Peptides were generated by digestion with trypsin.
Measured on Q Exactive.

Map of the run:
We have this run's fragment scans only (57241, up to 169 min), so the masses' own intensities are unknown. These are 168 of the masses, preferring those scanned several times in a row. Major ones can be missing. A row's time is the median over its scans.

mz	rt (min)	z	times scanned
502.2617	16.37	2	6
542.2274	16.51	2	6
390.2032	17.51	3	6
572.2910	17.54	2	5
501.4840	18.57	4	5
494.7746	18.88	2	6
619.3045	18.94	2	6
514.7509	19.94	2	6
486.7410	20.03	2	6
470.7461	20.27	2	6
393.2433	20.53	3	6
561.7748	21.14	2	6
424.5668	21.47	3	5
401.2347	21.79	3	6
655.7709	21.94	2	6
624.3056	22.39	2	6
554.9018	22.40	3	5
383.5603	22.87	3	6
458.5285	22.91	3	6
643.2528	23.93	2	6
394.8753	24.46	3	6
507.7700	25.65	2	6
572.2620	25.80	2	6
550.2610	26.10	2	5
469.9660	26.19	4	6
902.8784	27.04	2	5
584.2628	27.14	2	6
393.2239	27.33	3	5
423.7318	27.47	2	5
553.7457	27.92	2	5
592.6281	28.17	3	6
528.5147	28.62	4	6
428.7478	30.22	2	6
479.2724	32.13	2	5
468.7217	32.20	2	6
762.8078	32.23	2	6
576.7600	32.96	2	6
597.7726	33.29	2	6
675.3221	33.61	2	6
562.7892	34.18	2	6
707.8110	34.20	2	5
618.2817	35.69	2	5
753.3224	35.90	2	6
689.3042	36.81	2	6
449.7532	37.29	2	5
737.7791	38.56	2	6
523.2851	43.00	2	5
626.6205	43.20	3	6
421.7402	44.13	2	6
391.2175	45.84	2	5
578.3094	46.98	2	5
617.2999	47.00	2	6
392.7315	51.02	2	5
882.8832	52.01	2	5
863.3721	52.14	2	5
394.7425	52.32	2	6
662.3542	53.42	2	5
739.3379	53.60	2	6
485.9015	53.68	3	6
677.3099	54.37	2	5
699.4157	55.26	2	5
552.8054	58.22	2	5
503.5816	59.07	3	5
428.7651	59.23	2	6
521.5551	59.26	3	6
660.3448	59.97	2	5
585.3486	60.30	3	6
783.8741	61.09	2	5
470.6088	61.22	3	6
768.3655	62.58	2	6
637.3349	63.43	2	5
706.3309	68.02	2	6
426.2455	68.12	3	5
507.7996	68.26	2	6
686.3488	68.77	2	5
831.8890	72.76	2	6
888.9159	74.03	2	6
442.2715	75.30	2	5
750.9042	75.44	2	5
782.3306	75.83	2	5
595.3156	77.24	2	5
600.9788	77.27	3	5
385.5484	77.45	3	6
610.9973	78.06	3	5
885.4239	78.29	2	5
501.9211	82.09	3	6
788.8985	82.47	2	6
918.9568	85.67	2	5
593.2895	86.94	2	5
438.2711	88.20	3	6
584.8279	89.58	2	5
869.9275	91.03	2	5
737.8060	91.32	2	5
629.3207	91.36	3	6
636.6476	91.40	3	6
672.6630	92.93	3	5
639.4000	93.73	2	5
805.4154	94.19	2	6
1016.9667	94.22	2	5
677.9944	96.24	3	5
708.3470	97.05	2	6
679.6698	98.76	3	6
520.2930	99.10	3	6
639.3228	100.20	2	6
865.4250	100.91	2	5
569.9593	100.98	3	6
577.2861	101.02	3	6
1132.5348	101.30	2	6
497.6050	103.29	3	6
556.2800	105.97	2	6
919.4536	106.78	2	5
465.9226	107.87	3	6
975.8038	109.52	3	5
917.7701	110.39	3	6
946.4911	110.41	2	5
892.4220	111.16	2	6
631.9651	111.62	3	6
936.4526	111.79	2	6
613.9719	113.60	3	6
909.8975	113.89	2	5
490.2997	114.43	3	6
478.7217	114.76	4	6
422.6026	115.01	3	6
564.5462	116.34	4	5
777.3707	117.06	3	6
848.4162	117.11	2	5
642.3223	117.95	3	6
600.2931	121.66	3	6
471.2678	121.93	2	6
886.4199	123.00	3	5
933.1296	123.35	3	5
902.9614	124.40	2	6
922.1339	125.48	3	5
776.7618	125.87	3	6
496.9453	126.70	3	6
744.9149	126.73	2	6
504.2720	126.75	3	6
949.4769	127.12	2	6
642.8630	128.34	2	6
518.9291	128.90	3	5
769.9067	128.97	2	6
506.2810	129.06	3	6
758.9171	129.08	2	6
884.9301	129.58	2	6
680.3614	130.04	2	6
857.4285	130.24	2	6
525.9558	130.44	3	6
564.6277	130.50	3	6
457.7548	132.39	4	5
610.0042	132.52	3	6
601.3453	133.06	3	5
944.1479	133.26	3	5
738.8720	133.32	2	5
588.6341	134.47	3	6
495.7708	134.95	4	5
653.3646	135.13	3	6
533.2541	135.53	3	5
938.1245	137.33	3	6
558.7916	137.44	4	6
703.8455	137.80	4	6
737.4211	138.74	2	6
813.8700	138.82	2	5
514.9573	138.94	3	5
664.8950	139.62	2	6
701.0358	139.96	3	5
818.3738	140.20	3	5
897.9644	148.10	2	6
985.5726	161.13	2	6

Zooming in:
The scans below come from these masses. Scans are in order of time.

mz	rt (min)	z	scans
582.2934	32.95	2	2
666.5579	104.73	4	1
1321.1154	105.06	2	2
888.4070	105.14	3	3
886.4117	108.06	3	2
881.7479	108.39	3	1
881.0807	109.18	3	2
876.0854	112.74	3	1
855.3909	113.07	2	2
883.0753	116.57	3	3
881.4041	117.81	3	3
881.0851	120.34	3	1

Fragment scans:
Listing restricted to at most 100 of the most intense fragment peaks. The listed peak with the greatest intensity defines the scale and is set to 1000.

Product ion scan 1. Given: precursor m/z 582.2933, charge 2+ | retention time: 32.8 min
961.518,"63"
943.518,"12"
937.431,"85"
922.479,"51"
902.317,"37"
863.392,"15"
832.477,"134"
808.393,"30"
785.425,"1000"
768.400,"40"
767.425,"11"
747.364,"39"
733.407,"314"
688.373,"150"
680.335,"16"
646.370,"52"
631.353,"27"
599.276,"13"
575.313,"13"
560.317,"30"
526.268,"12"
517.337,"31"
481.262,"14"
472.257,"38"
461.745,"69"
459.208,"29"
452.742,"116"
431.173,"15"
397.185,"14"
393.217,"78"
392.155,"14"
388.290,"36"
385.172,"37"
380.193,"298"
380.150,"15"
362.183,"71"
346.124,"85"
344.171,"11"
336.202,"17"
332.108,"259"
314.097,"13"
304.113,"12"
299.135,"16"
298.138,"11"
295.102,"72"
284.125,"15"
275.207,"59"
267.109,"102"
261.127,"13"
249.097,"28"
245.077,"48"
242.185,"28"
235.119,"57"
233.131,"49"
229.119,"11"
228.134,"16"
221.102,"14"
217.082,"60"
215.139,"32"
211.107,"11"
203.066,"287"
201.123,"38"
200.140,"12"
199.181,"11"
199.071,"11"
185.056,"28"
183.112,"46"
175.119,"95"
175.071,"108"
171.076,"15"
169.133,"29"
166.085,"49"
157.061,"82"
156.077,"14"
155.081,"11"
Assignments:
m/z 275.207: y2
m/z 388.290: y3
m/z 517.337: y4
m/z 646.370: y5
m/z 733.407: y6
m/z 832.477: y7
m/z 961.518: y8
m/z 481.262: y8++
m/z 203.066: b2
m/z 332.108: b3
m/z 431.173: b4
m/z 943.518: y8-H2O
m/z 472.257: y8-H2O++
m/z 185.056: b2-H2O
m/z 314.097: b3-H2O
m/z 175.071: a2
m/z 304.113: a3
m/z 346.124: int(SQ(+0.98)E)
m/z 459.208: int(SQ(+0.98)EL)
Top hit: SDEVSQ(+0.98)ELKK (99%)

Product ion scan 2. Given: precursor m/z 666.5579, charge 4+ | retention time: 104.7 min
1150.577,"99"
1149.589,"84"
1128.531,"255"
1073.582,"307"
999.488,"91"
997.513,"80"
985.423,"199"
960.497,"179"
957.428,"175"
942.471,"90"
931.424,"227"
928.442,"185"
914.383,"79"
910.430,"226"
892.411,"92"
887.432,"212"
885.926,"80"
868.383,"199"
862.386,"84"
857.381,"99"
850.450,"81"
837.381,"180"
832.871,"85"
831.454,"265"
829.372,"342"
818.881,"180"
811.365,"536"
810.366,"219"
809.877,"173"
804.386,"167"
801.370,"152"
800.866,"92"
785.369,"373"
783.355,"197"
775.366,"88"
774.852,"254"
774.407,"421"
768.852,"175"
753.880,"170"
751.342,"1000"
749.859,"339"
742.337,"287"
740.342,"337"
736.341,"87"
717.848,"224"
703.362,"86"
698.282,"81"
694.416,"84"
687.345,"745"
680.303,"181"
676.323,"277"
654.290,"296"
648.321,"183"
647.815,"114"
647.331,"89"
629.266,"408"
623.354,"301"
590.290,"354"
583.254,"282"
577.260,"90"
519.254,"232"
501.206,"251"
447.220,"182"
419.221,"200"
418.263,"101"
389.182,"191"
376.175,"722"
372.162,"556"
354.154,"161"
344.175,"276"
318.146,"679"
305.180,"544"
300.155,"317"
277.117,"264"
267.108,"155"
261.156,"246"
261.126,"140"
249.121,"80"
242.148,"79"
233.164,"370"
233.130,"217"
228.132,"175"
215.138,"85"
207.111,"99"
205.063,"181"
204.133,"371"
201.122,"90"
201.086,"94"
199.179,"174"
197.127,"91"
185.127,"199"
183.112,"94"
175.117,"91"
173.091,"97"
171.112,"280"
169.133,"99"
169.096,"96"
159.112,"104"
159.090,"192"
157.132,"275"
Assignments:
m/z 583.254: y5
m/z 654.290: y6
m/z 751.342: y7
m/z 376.175: y7++
m/z 832.871: y15++
m/z 868.383: y16++
m/z 810.366: y22+++
m/z 372.162: b3
m/z 501.206: b4
m/z 629.266: b5
m/z 742.337: b6
m/z 829.372: b7
m/z 928.442: b8
m/z 999.488: b9
m/z 775.366: b14++
m/z 818.881: b15++
m/z 892.411: b16++
m/z 201.122: y2-NH3
m/z 519.254: y5-CH4SO
m/z 590.290: y6-CH4SO
m/z 687.345: y7-CH4SO
m/z 862.386: y8-H2O
m/z 800.866: y15-CH4SO++
m/z 354.154: b3-H2O
m/z 811.365: b7-H2O
m/z 910.430: b8-H2O
m/z 809.877: b15-H2O++
m/z 207.111: a2
m/z 344.175: a3
m/z 801.370: y15-CH4SO++ iso1
Top hit: AYHEQLSVAEITNASFEPASMM(+15.99)AK plus a sodium ion in place of a proton (+21.982 Da), site not determined (55%); alternatively AYHEQLSVAEITNASFEPASM(+15.99)MAK, carrying a sodium ion in place of a proton (+21.982 Da) at an undetermined site (35%)

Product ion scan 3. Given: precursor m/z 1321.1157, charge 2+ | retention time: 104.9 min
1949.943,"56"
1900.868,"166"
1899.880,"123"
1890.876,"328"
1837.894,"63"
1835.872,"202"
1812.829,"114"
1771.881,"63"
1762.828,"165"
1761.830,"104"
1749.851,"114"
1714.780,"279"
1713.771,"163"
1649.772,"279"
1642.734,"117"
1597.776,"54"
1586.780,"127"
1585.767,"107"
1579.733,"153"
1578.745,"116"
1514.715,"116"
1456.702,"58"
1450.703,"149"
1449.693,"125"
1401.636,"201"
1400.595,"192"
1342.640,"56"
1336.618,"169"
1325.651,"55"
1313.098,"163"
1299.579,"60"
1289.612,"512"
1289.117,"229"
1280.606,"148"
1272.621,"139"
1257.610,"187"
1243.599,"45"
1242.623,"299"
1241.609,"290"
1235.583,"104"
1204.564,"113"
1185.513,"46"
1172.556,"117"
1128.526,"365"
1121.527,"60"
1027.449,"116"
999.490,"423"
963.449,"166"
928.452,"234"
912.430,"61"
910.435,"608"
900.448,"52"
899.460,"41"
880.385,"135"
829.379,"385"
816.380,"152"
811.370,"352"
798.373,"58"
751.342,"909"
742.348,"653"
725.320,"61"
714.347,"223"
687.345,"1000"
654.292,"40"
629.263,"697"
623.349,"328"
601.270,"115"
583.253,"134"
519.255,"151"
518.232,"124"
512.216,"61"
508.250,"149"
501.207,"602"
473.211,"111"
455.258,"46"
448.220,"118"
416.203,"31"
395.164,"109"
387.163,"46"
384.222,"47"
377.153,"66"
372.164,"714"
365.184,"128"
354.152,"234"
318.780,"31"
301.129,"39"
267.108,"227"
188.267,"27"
Assignments:
m/z 365.184: y3
m/z 583.253: y5
m/z 654.292: y6
m/z 751.342: y7
m/z 880.385: y8
m/z 1027.449: y9
m/z 1185.513: y11
m/z 1400.595: y13
m/z 1642.734: y15
m/z 1713.771: y16
m/z 1812.829: y17
m/z 1899.880: y18
m/z 372.164: b3
m/z 501.207: b4
m/z 629.263: b5
m/z 742.348: b6
m/z 829.379: b7
m/z 928.452: b8
m/z 999.490: b9
m/z 1128.526: b10
m/z 1241.609: b11
m/z 1456.702: b13
m/z 1761.830: b16
m/z 1890.876: b17
m/z 519.255: y5-CH4SO
m/z 687.345: y7-CH4SO
m/z 963.449: y9-CH4SO
m/z 1121.527: y11-CH4SO
m/z 1336.618: y13-CH4SO
m/z 1449.693: y14-CH4SO
m/z 1578.745: y15-CH4SO
m/z 1649.772: y16-CH4SO
m/z 1835.872: y18-CH4SO
m/z 354.152: b3-H2O
m/z 725.320: b6-NH3
m/z 811.370: b7-H2O
m/z 910.435: b8-H2O
m/z 473.211: a4
m/z 601.270: a5
m/z 900.448: a8
m/z 1289.117: precursor-CH4SO++
m/z 267.108: int(HE)
m/z 301.129: int(YH)
m/z 377.153: int(HEQ-H2O)
m/z 395.164: int(HEQ)
m/z 508.250: int(HEQL)
m/z 1242.623: b11 iso1
m/z 1289.612: precursor-CH4SO++ iso1
m/z 1450.703: y14-CH4SO iso1
m/z 1714.780: y16 iso1
m/z 1762.828: b16 iso1
m/z 1900.868: y18 iso1
Top hit: AYHEQLSVAEITNSAFEPASMM(+15.99)AK (65%); alternatively AYHEQLSVAEITNASFEPASMM(+15.99)AK (25%)

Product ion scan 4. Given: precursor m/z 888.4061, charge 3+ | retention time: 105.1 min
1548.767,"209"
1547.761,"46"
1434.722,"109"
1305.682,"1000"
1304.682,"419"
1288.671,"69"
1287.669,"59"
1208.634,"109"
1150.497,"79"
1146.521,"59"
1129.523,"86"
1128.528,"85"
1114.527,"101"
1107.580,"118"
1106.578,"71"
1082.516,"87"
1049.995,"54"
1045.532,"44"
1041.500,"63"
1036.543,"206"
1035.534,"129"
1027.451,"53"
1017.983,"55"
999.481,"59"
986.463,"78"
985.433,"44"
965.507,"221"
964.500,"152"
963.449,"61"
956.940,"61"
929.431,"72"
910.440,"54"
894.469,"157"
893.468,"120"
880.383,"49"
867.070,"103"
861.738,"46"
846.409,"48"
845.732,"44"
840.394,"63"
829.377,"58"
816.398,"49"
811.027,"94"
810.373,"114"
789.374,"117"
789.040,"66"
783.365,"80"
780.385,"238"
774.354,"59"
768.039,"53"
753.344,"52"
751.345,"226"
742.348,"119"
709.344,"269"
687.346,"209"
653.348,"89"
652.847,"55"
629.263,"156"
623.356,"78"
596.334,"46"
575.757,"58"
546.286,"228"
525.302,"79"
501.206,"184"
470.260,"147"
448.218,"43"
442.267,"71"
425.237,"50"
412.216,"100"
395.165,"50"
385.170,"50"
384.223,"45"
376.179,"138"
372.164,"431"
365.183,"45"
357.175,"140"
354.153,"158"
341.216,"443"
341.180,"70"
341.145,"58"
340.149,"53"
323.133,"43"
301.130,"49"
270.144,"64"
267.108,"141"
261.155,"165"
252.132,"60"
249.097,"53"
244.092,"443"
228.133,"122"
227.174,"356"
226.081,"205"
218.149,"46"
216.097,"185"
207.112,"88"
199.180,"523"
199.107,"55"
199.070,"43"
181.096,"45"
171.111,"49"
Assignments:
m/z 218.149: y2
m/z 365.183: y3
m/z 751.345: y7
m/z 376.179: y7++
m/z 880.383: y8
m/z 1027.451: y9
m/z 1017.983: y19++
m/z 1146.521: y21++
m/z 372.164: b3
m/z 501.206: b4
m/z 629.263: b5
m/z 742.348: b6
m/z 829.377: b7
m/z 999.481: b9
m/z 1150.497: b10
m/z 575.757: b10++
m/z 956.940: b17++
m/z 687.346: y7-CH4SO
m/z 963.449: y9-CH4SO
m/z 1114.527: y21-CH4SO++
m/z 354.153: b3-H2O
m/z 910.440: b8-H2O
m/z 810.373: b15-NH3++
m/z 207.112: a2
m/z 867.070: precursor-CH4SO+++
Top hit: AYHEQLSVAEITNASFEPASMM(+15.99)AK and a sodium ion in place of a proton (+21.982 Da), position not fixed by the fragments (80%); alternatively AYHEQLSVAEITNASFEPASM(+15.99)MAK with a sodium ion in place of a proton (+21.982 Da) (unlocalised) (5%)

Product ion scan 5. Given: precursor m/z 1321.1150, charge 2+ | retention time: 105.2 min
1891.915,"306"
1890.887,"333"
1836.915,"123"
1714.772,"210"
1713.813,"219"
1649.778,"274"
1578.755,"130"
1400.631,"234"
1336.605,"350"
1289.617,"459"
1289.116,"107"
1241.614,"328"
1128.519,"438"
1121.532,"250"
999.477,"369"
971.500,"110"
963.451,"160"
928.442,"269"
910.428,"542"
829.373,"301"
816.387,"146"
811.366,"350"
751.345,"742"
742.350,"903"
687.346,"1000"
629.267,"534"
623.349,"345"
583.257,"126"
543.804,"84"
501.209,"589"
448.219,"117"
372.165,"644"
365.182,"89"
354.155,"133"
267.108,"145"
Assignments:
m/z 365.182: y3
m/z 583.257: y5
m/z 751.345: y7
m/z 1400.631: y13
m/z 372.165: b3
m/z 501.209: b4
m/z 629.267: b5
m/z 742.350: b6
m/z 829.373: b7
m/z 928.442: b8
m/z 999.477: b9
m/z 1128.519: b10
m/z 1241.614: b11
m/z 1890.887: b17
m/z 687.346: y7-CH4SO
m/z 816.387: y8-CH4SO
m/z 1121.532: y11-CH4SO
m/z 1649.778: y16-CH4SO
m/z 354.155: b3-H2O
m/z 811.366: b7-H2O
m/z 910.428: b8-H2O
m/z 1289.116: precursor-CH4SO++
m/z 267.108: int(HE)
Top hit: AYHEQLSVAEITNSAFEPASMM(+15.99)AK (50%); alternatively AYHEQLSVAEITNASFEPASMM(+15.99)AK (30%); alternatively another sequence or form (20%)

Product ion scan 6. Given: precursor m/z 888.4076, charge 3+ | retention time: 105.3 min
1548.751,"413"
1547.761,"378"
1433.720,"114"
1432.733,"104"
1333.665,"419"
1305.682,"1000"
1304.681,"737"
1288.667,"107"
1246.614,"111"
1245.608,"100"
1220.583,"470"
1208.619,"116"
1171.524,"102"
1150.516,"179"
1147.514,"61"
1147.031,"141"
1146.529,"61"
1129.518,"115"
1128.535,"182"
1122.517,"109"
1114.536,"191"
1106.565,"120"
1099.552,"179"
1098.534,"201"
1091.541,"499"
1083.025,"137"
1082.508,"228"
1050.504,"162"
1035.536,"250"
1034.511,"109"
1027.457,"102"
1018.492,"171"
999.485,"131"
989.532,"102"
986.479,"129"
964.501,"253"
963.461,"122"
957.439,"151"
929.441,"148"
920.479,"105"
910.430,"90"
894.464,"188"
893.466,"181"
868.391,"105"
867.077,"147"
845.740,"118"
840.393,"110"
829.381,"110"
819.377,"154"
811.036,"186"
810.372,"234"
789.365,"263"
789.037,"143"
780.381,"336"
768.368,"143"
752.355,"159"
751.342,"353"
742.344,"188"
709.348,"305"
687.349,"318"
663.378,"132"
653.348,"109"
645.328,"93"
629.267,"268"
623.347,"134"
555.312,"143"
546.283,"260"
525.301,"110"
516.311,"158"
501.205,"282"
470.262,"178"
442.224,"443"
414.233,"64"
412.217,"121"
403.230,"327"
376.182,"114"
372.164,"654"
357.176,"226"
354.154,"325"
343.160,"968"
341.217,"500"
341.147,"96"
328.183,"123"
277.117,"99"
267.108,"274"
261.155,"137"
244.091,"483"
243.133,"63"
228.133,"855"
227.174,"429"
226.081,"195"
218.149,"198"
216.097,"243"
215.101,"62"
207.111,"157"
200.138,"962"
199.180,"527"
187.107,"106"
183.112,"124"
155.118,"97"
Assignments:
m/z 218.149: y2
m/z 751.342: y7
m/z 376.182: y7++
m/z 1027.457: y9
m/z 868.391: y16++
m/z 1146.529: y21++
m/z 372.164: b3
m/z 501.205: b4
m/z 629.267: b5
m/z 742.344: b6
m/z 829.381: b7
m/z 999.485: b9
m/z 1150.516: b10
m/z 200.138: y2-H2O
m/z 687.349: y7-CH4SO
m/z 963.461: y9-CH4SO
m/z 354.154: b3-H2O
m/z 910.430: b8-H2O
m/z 1245.608: b11-H2O
m/z 810.372: b15-NH3++
m/z 207.111: a2
m/z 1122.517: a10
m/z 867.077: precursor-CH4SO+++
m/z 1147.031: y21++ iso1
m/z 1246.614: b11-H2O iso1
Top hit: AYHEQLSVAEITNASFEPASMM(+15.99)AK with a sodium ion in place of a proton (+21.982 Da) (unlocalised) (20%); alternatively AYHEQLSVAEITNASFEPASM(+15.99)MAK plus a sodium ion in place of a proton (+21.982 Da), site not determined (15%); alternatively another sequence or form (65%)

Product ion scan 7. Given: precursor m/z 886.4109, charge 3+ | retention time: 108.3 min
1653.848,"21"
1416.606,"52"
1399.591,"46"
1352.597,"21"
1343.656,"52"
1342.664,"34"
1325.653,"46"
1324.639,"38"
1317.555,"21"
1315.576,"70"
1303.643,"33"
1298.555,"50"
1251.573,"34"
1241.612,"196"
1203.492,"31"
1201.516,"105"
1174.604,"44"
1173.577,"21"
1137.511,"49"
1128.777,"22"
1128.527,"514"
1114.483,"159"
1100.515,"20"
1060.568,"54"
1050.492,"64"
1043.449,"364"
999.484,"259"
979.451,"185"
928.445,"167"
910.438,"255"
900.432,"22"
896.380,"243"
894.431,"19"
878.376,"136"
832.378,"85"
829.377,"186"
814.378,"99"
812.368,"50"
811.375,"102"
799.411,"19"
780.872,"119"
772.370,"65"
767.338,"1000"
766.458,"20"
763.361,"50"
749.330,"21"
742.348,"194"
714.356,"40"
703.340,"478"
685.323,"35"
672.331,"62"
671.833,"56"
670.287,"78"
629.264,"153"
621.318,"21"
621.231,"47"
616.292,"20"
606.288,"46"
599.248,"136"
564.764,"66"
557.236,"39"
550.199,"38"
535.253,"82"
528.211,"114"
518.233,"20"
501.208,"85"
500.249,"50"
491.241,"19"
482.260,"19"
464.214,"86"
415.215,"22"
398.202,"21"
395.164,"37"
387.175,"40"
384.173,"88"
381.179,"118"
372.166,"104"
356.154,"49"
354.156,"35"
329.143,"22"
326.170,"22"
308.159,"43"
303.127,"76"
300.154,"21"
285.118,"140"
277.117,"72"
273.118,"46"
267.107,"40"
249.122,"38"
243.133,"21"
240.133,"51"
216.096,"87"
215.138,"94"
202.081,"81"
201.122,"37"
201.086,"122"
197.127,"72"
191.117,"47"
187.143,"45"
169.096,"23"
Assignments:
m/z 670.287: y6
m/z 767.338: y7
m/z 384.173: y7++
m/z 896.380: y8
m/z 1043.449: y9
m/z 1114.483: y10
m/z 1201.516: y11
m/z 1416.606: y13
m/z 372.166: b3
m/z 501.208: b4
m/z 629.264: b5
m/z 742.348: b6
m/z 829.377: b7
m/z 928.445: b8
m/z 999.484: b9
m/z 500.249: b9++
m/z 1128.527: b10
m/z 564.764: b10++
m/z 1241.612: b11
m/z 1342.664: b12
m/z 671.833: b12++
m/z 772.370: b14++
m/z 201.122: y2-NH3
m/z 606.288: y6-CH4SO
m/z 703.340: y7-CH4SO
m/z 749.330: y7-H2O
m/z 832.378: y8-CH4SO
m/z 878.376: y8-H2O
m/z 979.451: y9-CH4SO
m/z 1050.492: y10-CH4SO
m/z 1137.511: y11-CH4SO
m/z 1399.591: y13-NH3
m/z 354.156: b3-H2O
m/z 811.375: b7-H2O
m/z 910.438: b8-H2O
m/z 491.241: b9-H2O++
m/z 1324.639: b12-H2O
m/z 763.361: b14-H2O++
m/z 714.356: a6
m/z 187.143: int(IT-CO)
m/z 197.127: int(IT-H2O)
m/z 201.086: int(AE)
m/z 202.081: int(NS)
m/z 215.138: int(IT)
m/z 216.096: int(TN)
m/z 243.133: int(EI)
m/z 249.122: int(FE-CO)
m/z 267.107: int(HE)
m/z 273.118: int(NSA)
m/z 277.117: int(FE)
m/z 285.118: int(TNS-H2O)
m/z 300.154: int(VAE)
m/z 303.127: int(TNS)
m/z 395.164: int(HEQ)
m/z 415.215: int(AEIT)
m/z 550.199: int(PSSM(+15.99)M)
m/z 621.231: int(PSSM(+15.99)MA)
m/z 672.331: b12++ iso1
m/z 1325.653: b12-H2O iso1
m/z 1343.656: b12 iso1
Top hit: AYHEQLSVAEITNSAFEPSSM(+15.99)MAK (85%); alternatively another sequence or form (15%)

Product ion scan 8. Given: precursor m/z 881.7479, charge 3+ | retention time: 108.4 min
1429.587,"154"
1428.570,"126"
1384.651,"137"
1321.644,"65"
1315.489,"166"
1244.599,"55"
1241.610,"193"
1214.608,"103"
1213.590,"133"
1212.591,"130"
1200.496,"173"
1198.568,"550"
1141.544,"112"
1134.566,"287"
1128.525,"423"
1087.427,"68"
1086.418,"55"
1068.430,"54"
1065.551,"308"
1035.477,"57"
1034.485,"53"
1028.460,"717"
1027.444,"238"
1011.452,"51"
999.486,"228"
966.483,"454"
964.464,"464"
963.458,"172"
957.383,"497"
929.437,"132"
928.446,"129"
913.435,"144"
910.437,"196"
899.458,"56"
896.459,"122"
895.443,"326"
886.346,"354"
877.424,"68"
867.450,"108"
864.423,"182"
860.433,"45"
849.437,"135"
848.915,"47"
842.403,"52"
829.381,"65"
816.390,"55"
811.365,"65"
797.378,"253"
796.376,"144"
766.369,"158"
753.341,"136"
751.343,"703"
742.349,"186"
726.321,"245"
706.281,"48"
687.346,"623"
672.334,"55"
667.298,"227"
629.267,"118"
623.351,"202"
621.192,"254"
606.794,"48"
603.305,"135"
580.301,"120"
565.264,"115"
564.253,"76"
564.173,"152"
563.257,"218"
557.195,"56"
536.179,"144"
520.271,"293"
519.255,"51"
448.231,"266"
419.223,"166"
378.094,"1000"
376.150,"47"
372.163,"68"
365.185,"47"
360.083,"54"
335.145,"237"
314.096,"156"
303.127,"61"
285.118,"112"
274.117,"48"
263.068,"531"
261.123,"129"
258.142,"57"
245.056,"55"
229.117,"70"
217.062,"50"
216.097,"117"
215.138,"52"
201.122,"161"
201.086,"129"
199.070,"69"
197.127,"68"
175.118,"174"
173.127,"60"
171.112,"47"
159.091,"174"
Assignments:
m/z 365.185: y3
m/z 751.343: y7
m/z 1027.444: y9
m/z 372.163: b3
m/z 629.267: b5
m/z 742.349: b6
m/z 829.381: b7
m/z 928.446: b8
m/z 999.486: b9
m/z 1128.525: b10
m/z 1241.610: b11
m/z 201.122: y2-NH3
m/z 519.255: y5-CH4SO
m/z 687.346: y7-CH4SO
m/z 816.390: y8-CH4SO
m/z 963.458: y9-CH4SO
m/z 811.365: b7-H2O
m/z 910.437: b8-H2O
m/z 964.464: y9-CH4SO iso1
Top hit: AYHEQLSVAEITNASFEPASMM(+15.99)AK via the M+2 peak (75%); alternatively AYHEQLSVAEITNASFEPASM(+15.99)MAK via the M+2 peak (5%); alternatively another sequence or form (20%)

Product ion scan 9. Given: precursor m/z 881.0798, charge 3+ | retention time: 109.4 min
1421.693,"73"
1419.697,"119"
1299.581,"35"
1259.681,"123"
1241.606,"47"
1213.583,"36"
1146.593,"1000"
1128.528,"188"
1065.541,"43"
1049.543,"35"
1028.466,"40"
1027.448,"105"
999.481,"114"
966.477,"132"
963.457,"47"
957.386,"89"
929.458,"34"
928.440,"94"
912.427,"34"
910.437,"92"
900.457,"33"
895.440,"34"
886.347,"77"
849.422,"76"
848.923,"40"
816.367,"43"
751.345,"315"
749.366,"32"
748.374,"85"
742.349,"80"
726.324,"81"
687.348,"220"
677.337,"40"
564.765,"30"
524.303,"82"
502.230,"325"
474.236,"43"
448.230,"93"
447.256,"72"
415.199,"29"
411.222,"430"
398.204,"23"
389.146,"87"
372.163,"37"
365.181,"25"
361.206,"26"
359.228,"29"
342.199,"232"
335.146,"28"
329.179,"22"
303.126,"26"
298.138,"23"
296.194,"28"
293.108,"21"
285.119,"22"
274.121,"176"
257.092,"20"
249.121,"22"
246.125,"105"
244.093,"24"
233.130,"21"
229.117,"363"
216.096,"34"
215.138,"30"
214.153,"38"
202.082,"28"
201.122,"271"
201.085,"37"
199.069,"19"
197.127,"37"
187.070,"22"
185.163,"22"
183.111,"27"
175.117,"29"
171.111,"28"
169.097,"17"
Assignments:
m/z 751.345: y7
m/z 1027.448: y9
m/z 1299.581: y12
m/z 372.163: b3
m/z 742.349: b6
m/z 415.199: b7++
m/z 928.440: b8
m/z 999.481: b9
m/z 1128.528: b10
m/z 564.765: b10++
m/z 1241.606: b11
m/z 201.122: y2-NH3
m/z 910.437: b8-H2O
m/z 285.119: int(TNS-H2O)
m/z 303.126: int(TNS)
m/z 329.179: int(QLS)
Top hit: AYHEQLSVAEITNSAFEPSSMMAK (50%); alternatively AYHEQLSVAEITNSAFEPASMM(+15.99)AK (25%); alternatively AYHEQLSVAEITNASFEPASMM(+15.99)AK (10%)

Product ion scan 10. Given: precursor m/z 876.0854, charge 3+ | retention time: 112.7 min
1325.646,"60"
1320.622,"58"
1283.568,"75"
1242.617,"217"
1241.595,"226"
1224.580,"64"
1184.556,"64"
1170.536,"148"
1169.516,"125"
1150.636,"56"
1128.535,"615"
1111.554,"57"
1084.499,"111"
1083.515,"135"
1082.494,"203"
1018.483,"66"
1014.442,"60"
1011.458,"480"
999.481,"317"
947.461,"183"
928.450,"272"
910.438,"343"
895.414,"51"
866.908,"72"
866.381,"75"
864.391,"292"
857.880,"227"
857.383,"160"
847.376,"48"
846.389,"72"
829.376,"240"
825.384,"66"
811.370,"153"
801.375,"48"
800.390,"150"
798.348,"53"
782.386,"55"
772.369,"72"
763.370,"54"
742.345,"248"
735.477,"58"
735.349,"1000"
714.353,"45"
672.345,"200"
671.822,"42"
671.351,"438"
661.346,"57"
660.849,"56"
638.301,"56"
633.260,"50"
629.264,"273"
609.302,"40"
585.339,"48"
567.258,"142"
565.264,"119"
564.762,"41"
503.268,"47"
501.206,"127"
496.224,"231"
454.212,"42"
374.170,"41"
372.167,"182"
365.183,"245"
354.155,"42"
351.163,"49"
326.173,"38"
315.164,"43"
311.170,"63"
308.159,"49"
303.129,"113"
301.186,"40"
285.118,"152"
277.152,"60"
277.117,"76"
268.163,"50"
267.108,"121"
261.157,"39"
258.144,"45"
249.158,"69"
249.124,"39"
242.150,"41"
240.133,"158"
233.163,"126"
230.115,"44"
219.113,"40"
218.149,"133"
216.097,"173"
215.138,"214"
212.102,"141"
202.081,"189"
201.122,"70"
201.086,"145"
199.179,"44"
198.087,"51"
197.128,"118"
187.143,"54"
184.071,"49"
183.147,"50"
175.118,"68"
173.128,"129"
Assignments:
m/z 218.149: y2
m/z 567.258: y5
m/z 638.301: y6
m/z 735.349: y7
m/z 864.391: y8
m/z 1011.458: y9
m/z 1082.494: y10
m/z 1169.516: y11
m/z 1283.568: y12
m/z 372.167: b3
m/z 501.206: b4
m/z 629.264: b5
m/z 742.345: b6
m/z 829.376: b7
m/z 928.450: b8
m/z 999.481: b9
m/z 1128.535: b10
m/z 564.762: b10++
m/z 1241.595: b11
m/z 671.822: b12++
m/z 772.369: b14++
m/z 201.122: y2-NH3
m/z 846.389: y8-H2O
m/z 847.376: y8-NH3
m/z 354.155: b3-H2O
m/z 811.370: b7-H2O
m/z 910.438: b8-H2O
m/z 1224.580: b11-NH3
m/z 1325.646: b12-NH3
m/z 763.370: b14-H2O++
m/z 714.353: a6
m/z 184.071: int(NS-H2O)
m/z 187.143: int(IT-CO)
m/z 197.128: int(IT-H2O)
m/z 198.087: int(TN-H2O)
m/z 201.086: int(AE)
m/z 202.081: int(NS)
m/z 215.138: int(IT)
m/z 216.097: int(TN)
m/z 219.113: int(AF)
m/z 240.133: int(SVA-H2O)
m/z 242.150: int(QL)
m/z 249.124: int(FE-CO)
m/z 258.144: int(SVA)
m/z 267.108: int(HE)
m/z 277.117: int(FE)
m/z 285.118: int(TNS-H2O)
m/z 303.129: int(TNS)
m/z 374.170: int(FEP)
m/z 565.264: b10++ iso1
Top hit: AYHEQLSVAEITNSAFEPASMMAK via the M+1 peak (90%)

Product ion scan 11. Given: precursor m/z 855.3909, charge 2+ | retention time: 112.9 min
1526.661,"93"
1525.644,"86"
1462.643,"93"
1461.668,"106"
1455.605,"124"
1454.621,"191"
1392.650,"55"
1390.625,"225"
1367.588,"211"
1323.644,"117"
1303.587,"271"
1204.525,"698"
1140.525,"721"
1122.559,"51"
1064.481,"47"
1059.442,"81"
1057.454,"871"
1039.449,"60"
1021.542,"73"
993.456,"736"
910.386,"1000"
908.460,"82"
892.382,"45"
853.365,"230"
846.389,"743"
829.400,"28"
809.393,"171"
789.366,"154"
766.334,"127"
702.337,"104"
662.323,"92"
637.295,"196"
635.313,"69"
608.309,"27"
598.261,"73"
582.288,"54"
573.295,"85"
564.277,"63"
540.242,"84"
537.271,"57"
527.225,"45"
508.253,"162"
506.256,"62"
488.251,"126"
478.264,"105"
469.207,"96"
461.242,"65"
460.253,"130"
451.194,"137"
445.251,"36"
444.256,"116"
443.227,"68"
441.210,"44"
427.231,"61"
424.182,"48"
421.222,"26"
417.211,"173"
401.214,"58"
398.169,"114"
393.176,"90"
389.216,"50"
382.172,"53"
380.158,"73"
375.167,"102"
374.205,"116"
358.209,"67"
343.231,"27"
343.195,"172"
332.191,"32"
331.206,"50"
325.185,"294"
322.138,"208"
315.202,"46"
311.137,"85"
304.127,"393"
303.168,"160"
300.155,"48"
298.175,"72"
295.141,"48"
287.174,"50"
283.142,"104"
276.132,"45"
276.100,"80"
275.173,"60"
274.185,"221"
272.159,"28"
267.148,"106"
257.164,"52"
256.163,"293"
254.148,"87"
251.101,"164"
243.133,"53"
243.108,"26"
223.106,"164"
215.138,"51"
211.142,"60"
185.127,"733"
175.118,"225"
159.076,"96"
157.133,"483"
Assignments:
m/z 175.118: y1
m/z 274.185: y2
m/z 421.222: y3
m/z 508.253: y4
m/z 637.295: y5
m/z 766.334: y6
m/z 853.365: y7
m/z 910.386: y8
m/z 1057.454: y9
m/z 1204.525: y10
m/z 1367.588: y11
m/z 1454.621: y12
m/z 1525.644: y13
m/z 185.127: b2
m/z 256.163: b3
m/z 343.195: b4
m/z 506.256: b5
m/z 444.256: y4-CH4SO
m/z 573.295: y5-CH4SO
m/z 702.337: y6-CH4SO
m/z 789.366: y7-CH4SO
m/z 892.382: y8-H2O
m/z 993.456: y9-CH4SO
m/z 1039.449: y9-H2O
m/z 1140.525: y10-CH4SO
m/z 1303.587: y11-CH4SO
m/z 1390.625: y12-CH4SO
m/z 325.185: b4-H2O
m/z 488.251: b5-H2O
m/z 635.313: b6-H2O
m/z 157.133: a2
m/z 315.202: a4
m/z 478.264: a5
m/z 846.389: precursor-H2O++
m/z 159.076: int(AS)
m/z 223.106: int(SY-CO)
m/z 251.101: int(SY)
m/z 254.148: int(LAS-H2O)
m/z 267.148: int(FF-CO)
m/z 272.159: int(LAS)
m/z 283.142: int(YF-CO)
m/z 295.141: int(FF)
m/z 304.127: int(ASY-H2O)
m/z 311.137: int(YF)
m/z 322.138: int(ASY)
m/z 380.158: int(SYF-H2O)
m/z 398.169: int(SYF)
m/z 469.207: int(ASYF)
Top hit: ALASYFFGSEESM(+15.99)VR (90%)

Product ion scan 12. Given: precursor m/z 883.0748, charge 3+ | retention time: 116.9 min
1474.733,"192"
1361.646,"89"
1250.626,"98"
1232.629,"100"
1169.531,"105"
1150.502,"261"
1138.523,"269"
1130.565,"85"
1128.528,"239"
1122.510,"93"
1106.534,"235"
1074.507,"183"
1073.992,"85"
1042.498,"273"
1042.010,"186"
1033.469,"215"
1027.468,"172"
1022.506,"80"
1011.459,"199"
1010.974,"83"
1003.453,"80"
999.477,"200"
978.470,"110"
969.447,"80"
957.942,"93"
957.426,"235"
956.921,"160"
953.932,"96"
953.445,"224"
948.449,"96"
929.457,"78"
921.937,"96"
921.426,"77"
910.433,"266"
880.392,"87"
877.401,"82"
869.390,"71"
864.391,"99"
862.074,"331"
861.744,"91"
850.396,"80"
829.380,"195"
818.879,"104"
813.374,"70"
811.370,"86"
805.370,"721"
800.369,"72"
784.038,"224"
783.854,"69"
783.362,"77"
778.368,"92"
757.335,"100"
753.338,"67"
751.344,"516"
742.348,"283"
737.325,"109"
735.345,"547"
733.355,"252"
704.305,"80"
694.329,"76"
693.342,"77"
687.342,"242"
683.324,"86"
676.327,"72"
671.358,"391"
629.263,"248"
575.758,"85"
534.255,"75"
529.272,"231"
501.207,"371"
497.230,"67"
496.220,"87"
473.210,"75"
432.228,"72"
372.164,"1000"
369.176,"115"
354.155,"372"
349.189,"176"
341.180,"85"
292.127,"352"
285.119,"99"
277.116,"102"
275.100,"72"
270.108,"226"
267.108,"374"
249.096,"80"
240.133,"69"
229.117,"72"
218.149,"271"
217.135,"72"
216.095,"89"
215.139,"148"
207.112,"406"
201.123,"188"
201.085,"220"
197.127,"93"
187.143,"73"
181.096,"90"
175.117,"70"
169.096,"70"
Assignments:
m/z 218.149: y2
m/z 349.189: y3
m/z 735.345: y7
m/z 864.391: y8
m/z 1011.459: y9
m/z 1169.531: y11
m/z 953.445: y18++
m/z 1073.992: y20++
m/z 1138.523: y21++
m/z 372.164: b3
m/z 501.207: b4
m/z 629.263: b5
m/z 742.348: b6
m/z 829.380: b7
m/z 999.477: b9
m/z 1150.502: b10
m/z 575.758: b10++
m/z 818.879: b15++
m/z 956.921: b17++
m/z 201.123: y2-NH3
m/z 497.230: y9-H2O++
m/z 354.155: b3-H2O
m/z 811.370: b7-H2O
m/z 910.433: b8-H2O
m/z 207.112: a2
m/z 473.210: a4
m/z 1122.510: a10
m/z 877.401: precursor-NH3+++
m/z 957.426: b17++ iso1
Top hit: AYHEQLSVAEITNASFEPASMMAK plus a sodium ion in place of a proton (+21.982 Da), site not determined (90%)

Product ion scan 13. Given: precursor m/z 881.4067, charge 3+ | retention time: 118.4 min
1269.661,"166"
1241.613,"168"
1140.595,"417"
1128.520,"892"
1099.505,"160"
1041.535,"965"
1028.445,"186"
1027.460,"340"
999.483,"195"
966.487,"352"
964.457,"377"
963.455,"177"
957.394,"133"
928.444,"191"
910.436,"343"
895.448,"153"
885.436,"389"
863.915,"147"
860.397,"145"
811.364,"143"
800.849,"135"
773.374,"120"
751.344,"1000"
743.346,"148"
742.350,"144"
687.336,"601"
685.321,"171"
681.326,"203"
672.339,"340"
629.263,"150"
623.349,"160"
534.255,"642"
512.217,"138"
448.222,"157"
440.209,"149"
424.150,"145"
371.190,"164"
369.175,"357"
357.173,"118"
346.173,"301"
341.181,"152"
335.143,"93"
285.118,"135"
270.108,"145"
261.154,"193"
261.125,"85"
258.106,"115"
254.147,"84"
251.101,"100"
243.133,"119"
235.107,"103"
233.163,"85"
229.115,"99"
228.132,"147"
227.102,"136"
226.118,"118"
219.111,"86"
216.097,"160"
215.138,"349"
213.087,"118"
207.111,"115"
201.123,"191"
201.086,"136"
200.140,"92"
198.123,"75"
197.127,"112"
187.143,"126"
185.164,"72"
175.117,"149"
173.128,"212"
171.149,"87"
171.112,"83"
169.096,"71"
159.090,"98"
Relative to scan 12, the neutral mass is about 5.00 Da lighter. The peaks in common include scan 12's b5, b6 and b9.
Assignments:
m/z 751.344: y7
m/z 1027.460: y9
m/z 235.107: b2
m/z 629.263: b5
m/z 742.350: b6
m/z 928.444: b8
m/z 999.483: b9
m/z 1128.520: b10
m/z 1241.613: b11
m/z 200.140: y2-H2O
m/z 201.123: y2-NH3
m/z 963.455: y9-CH4SO
m/z 811.364: b7-H2O
m/z 910.436: b8-H2O
m/z 207.111: a2
m/z 371.190: int(EQL)
Top hit: AYHEQLSVAEITN(+0.98)ASFEPASM(+15.99)MAK (80%); alternatively another sequence or form (20%)

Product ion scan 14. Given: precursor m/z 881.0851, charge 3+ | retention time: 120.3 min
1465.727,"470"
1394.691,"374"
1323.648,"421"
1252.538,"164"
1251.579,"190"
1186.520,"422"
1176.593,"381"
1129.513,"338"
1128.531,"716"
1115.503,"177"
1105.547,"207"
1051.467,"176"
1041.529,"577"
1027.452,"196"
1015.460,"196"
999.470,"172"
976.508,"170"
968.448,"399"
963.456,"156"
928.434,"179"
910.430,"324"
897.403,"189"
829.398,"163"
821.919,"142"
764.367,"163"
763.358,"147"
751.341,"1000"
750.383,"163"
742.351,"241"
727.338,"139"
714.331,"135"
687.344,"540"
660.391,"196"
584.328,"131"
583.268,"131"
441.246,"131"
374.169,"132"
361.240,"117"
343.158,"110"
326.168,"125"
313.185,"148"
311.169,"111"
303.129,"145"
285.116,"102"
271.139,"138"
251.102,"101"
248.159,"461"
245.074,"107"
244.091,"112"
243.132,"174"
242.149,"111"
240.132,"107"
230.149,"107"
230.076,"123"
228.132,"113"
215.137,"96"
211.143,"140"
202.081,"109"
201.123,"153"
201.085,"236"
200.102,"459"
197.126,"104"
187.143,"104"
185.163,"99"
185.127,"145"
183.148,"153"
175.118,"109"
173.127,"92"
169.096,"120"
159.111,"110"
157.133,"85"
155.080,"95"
Assignments:
m/z 583.268: y5
m/z 751.341: y7
m/z 1027.452: y9
m/z 251.102: b4++
m/z 742.351: b6
m/z 829.398: b7
m/z 928.434: b8
m/z 999.470: b9
m/z 1128.531: b10
m/z 764.367: b14++
m/z 201.123: y2-NH3
m/z 687.344: y7-CH4SO
m/z 963.456: y9-CH4SO
m/z 910.430: b8-H2O
m/z 374.169: int(FEP)
Top hit: AYHEQLSVAEITNASFEPASM(+15.99)MAK (30%); alternatively AYHEQLSVAEITNASFEPASMM(+15.99)AK (30%); alternatively AYHEQLSVAEITNSAFEPASM(+15.99)MAK (10%); alternatively another sequence or form (30%)

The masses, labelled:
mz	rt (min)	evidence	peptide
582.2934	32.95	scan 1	SDEVSQ(+0.98)ELKK
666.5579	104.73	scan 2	AYHEQLSVAEITNASFEPASMM(+15.99)AK, carrying a sodium ion in place of a proton (+21.982 Da) at an undetermined site (site uncertain)
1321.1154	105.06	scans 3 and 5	AYHEQLSVAEITNSAFEPASMM(+15.99)AK (uncertain)
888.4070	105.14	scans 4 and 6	AYHEQLSVAEITNASFEPASMM(+15.99)AK + a sodium ion in place of a proton (+21.982 Da) (site open) (site uncertain)
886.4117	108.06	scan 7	AYHEQLSVAEITNSAFEPSSM(+15.99)MAK
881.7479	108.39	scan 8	AYHEQLSVAEITNASFEPASMM(+15.99)AK via the M+2 peak (uncertain)
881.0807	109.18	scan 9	AYHEQLSVAEITNSAFEPSSMMAK (only a guess)
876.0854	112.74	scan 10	AYHEQLSVAEITNSAFEPASMMAK via the M+1 peak
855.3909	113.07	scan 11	ALASYFFGSEESM(+15.99)VR
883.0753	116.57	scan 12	AYHEQLSVAEITNASFEPASMMAK with a sodium ion in place of a proton (+21.982 Da); the site is not settled
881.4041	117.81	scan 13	AYHEQLSVAEITN(+0.98)ASFEPASM(+15.99)MAK (uncertain)
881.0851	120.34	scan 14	AYHEQLSVAEITNASFEPASM(+15.99)MAK (only a guess)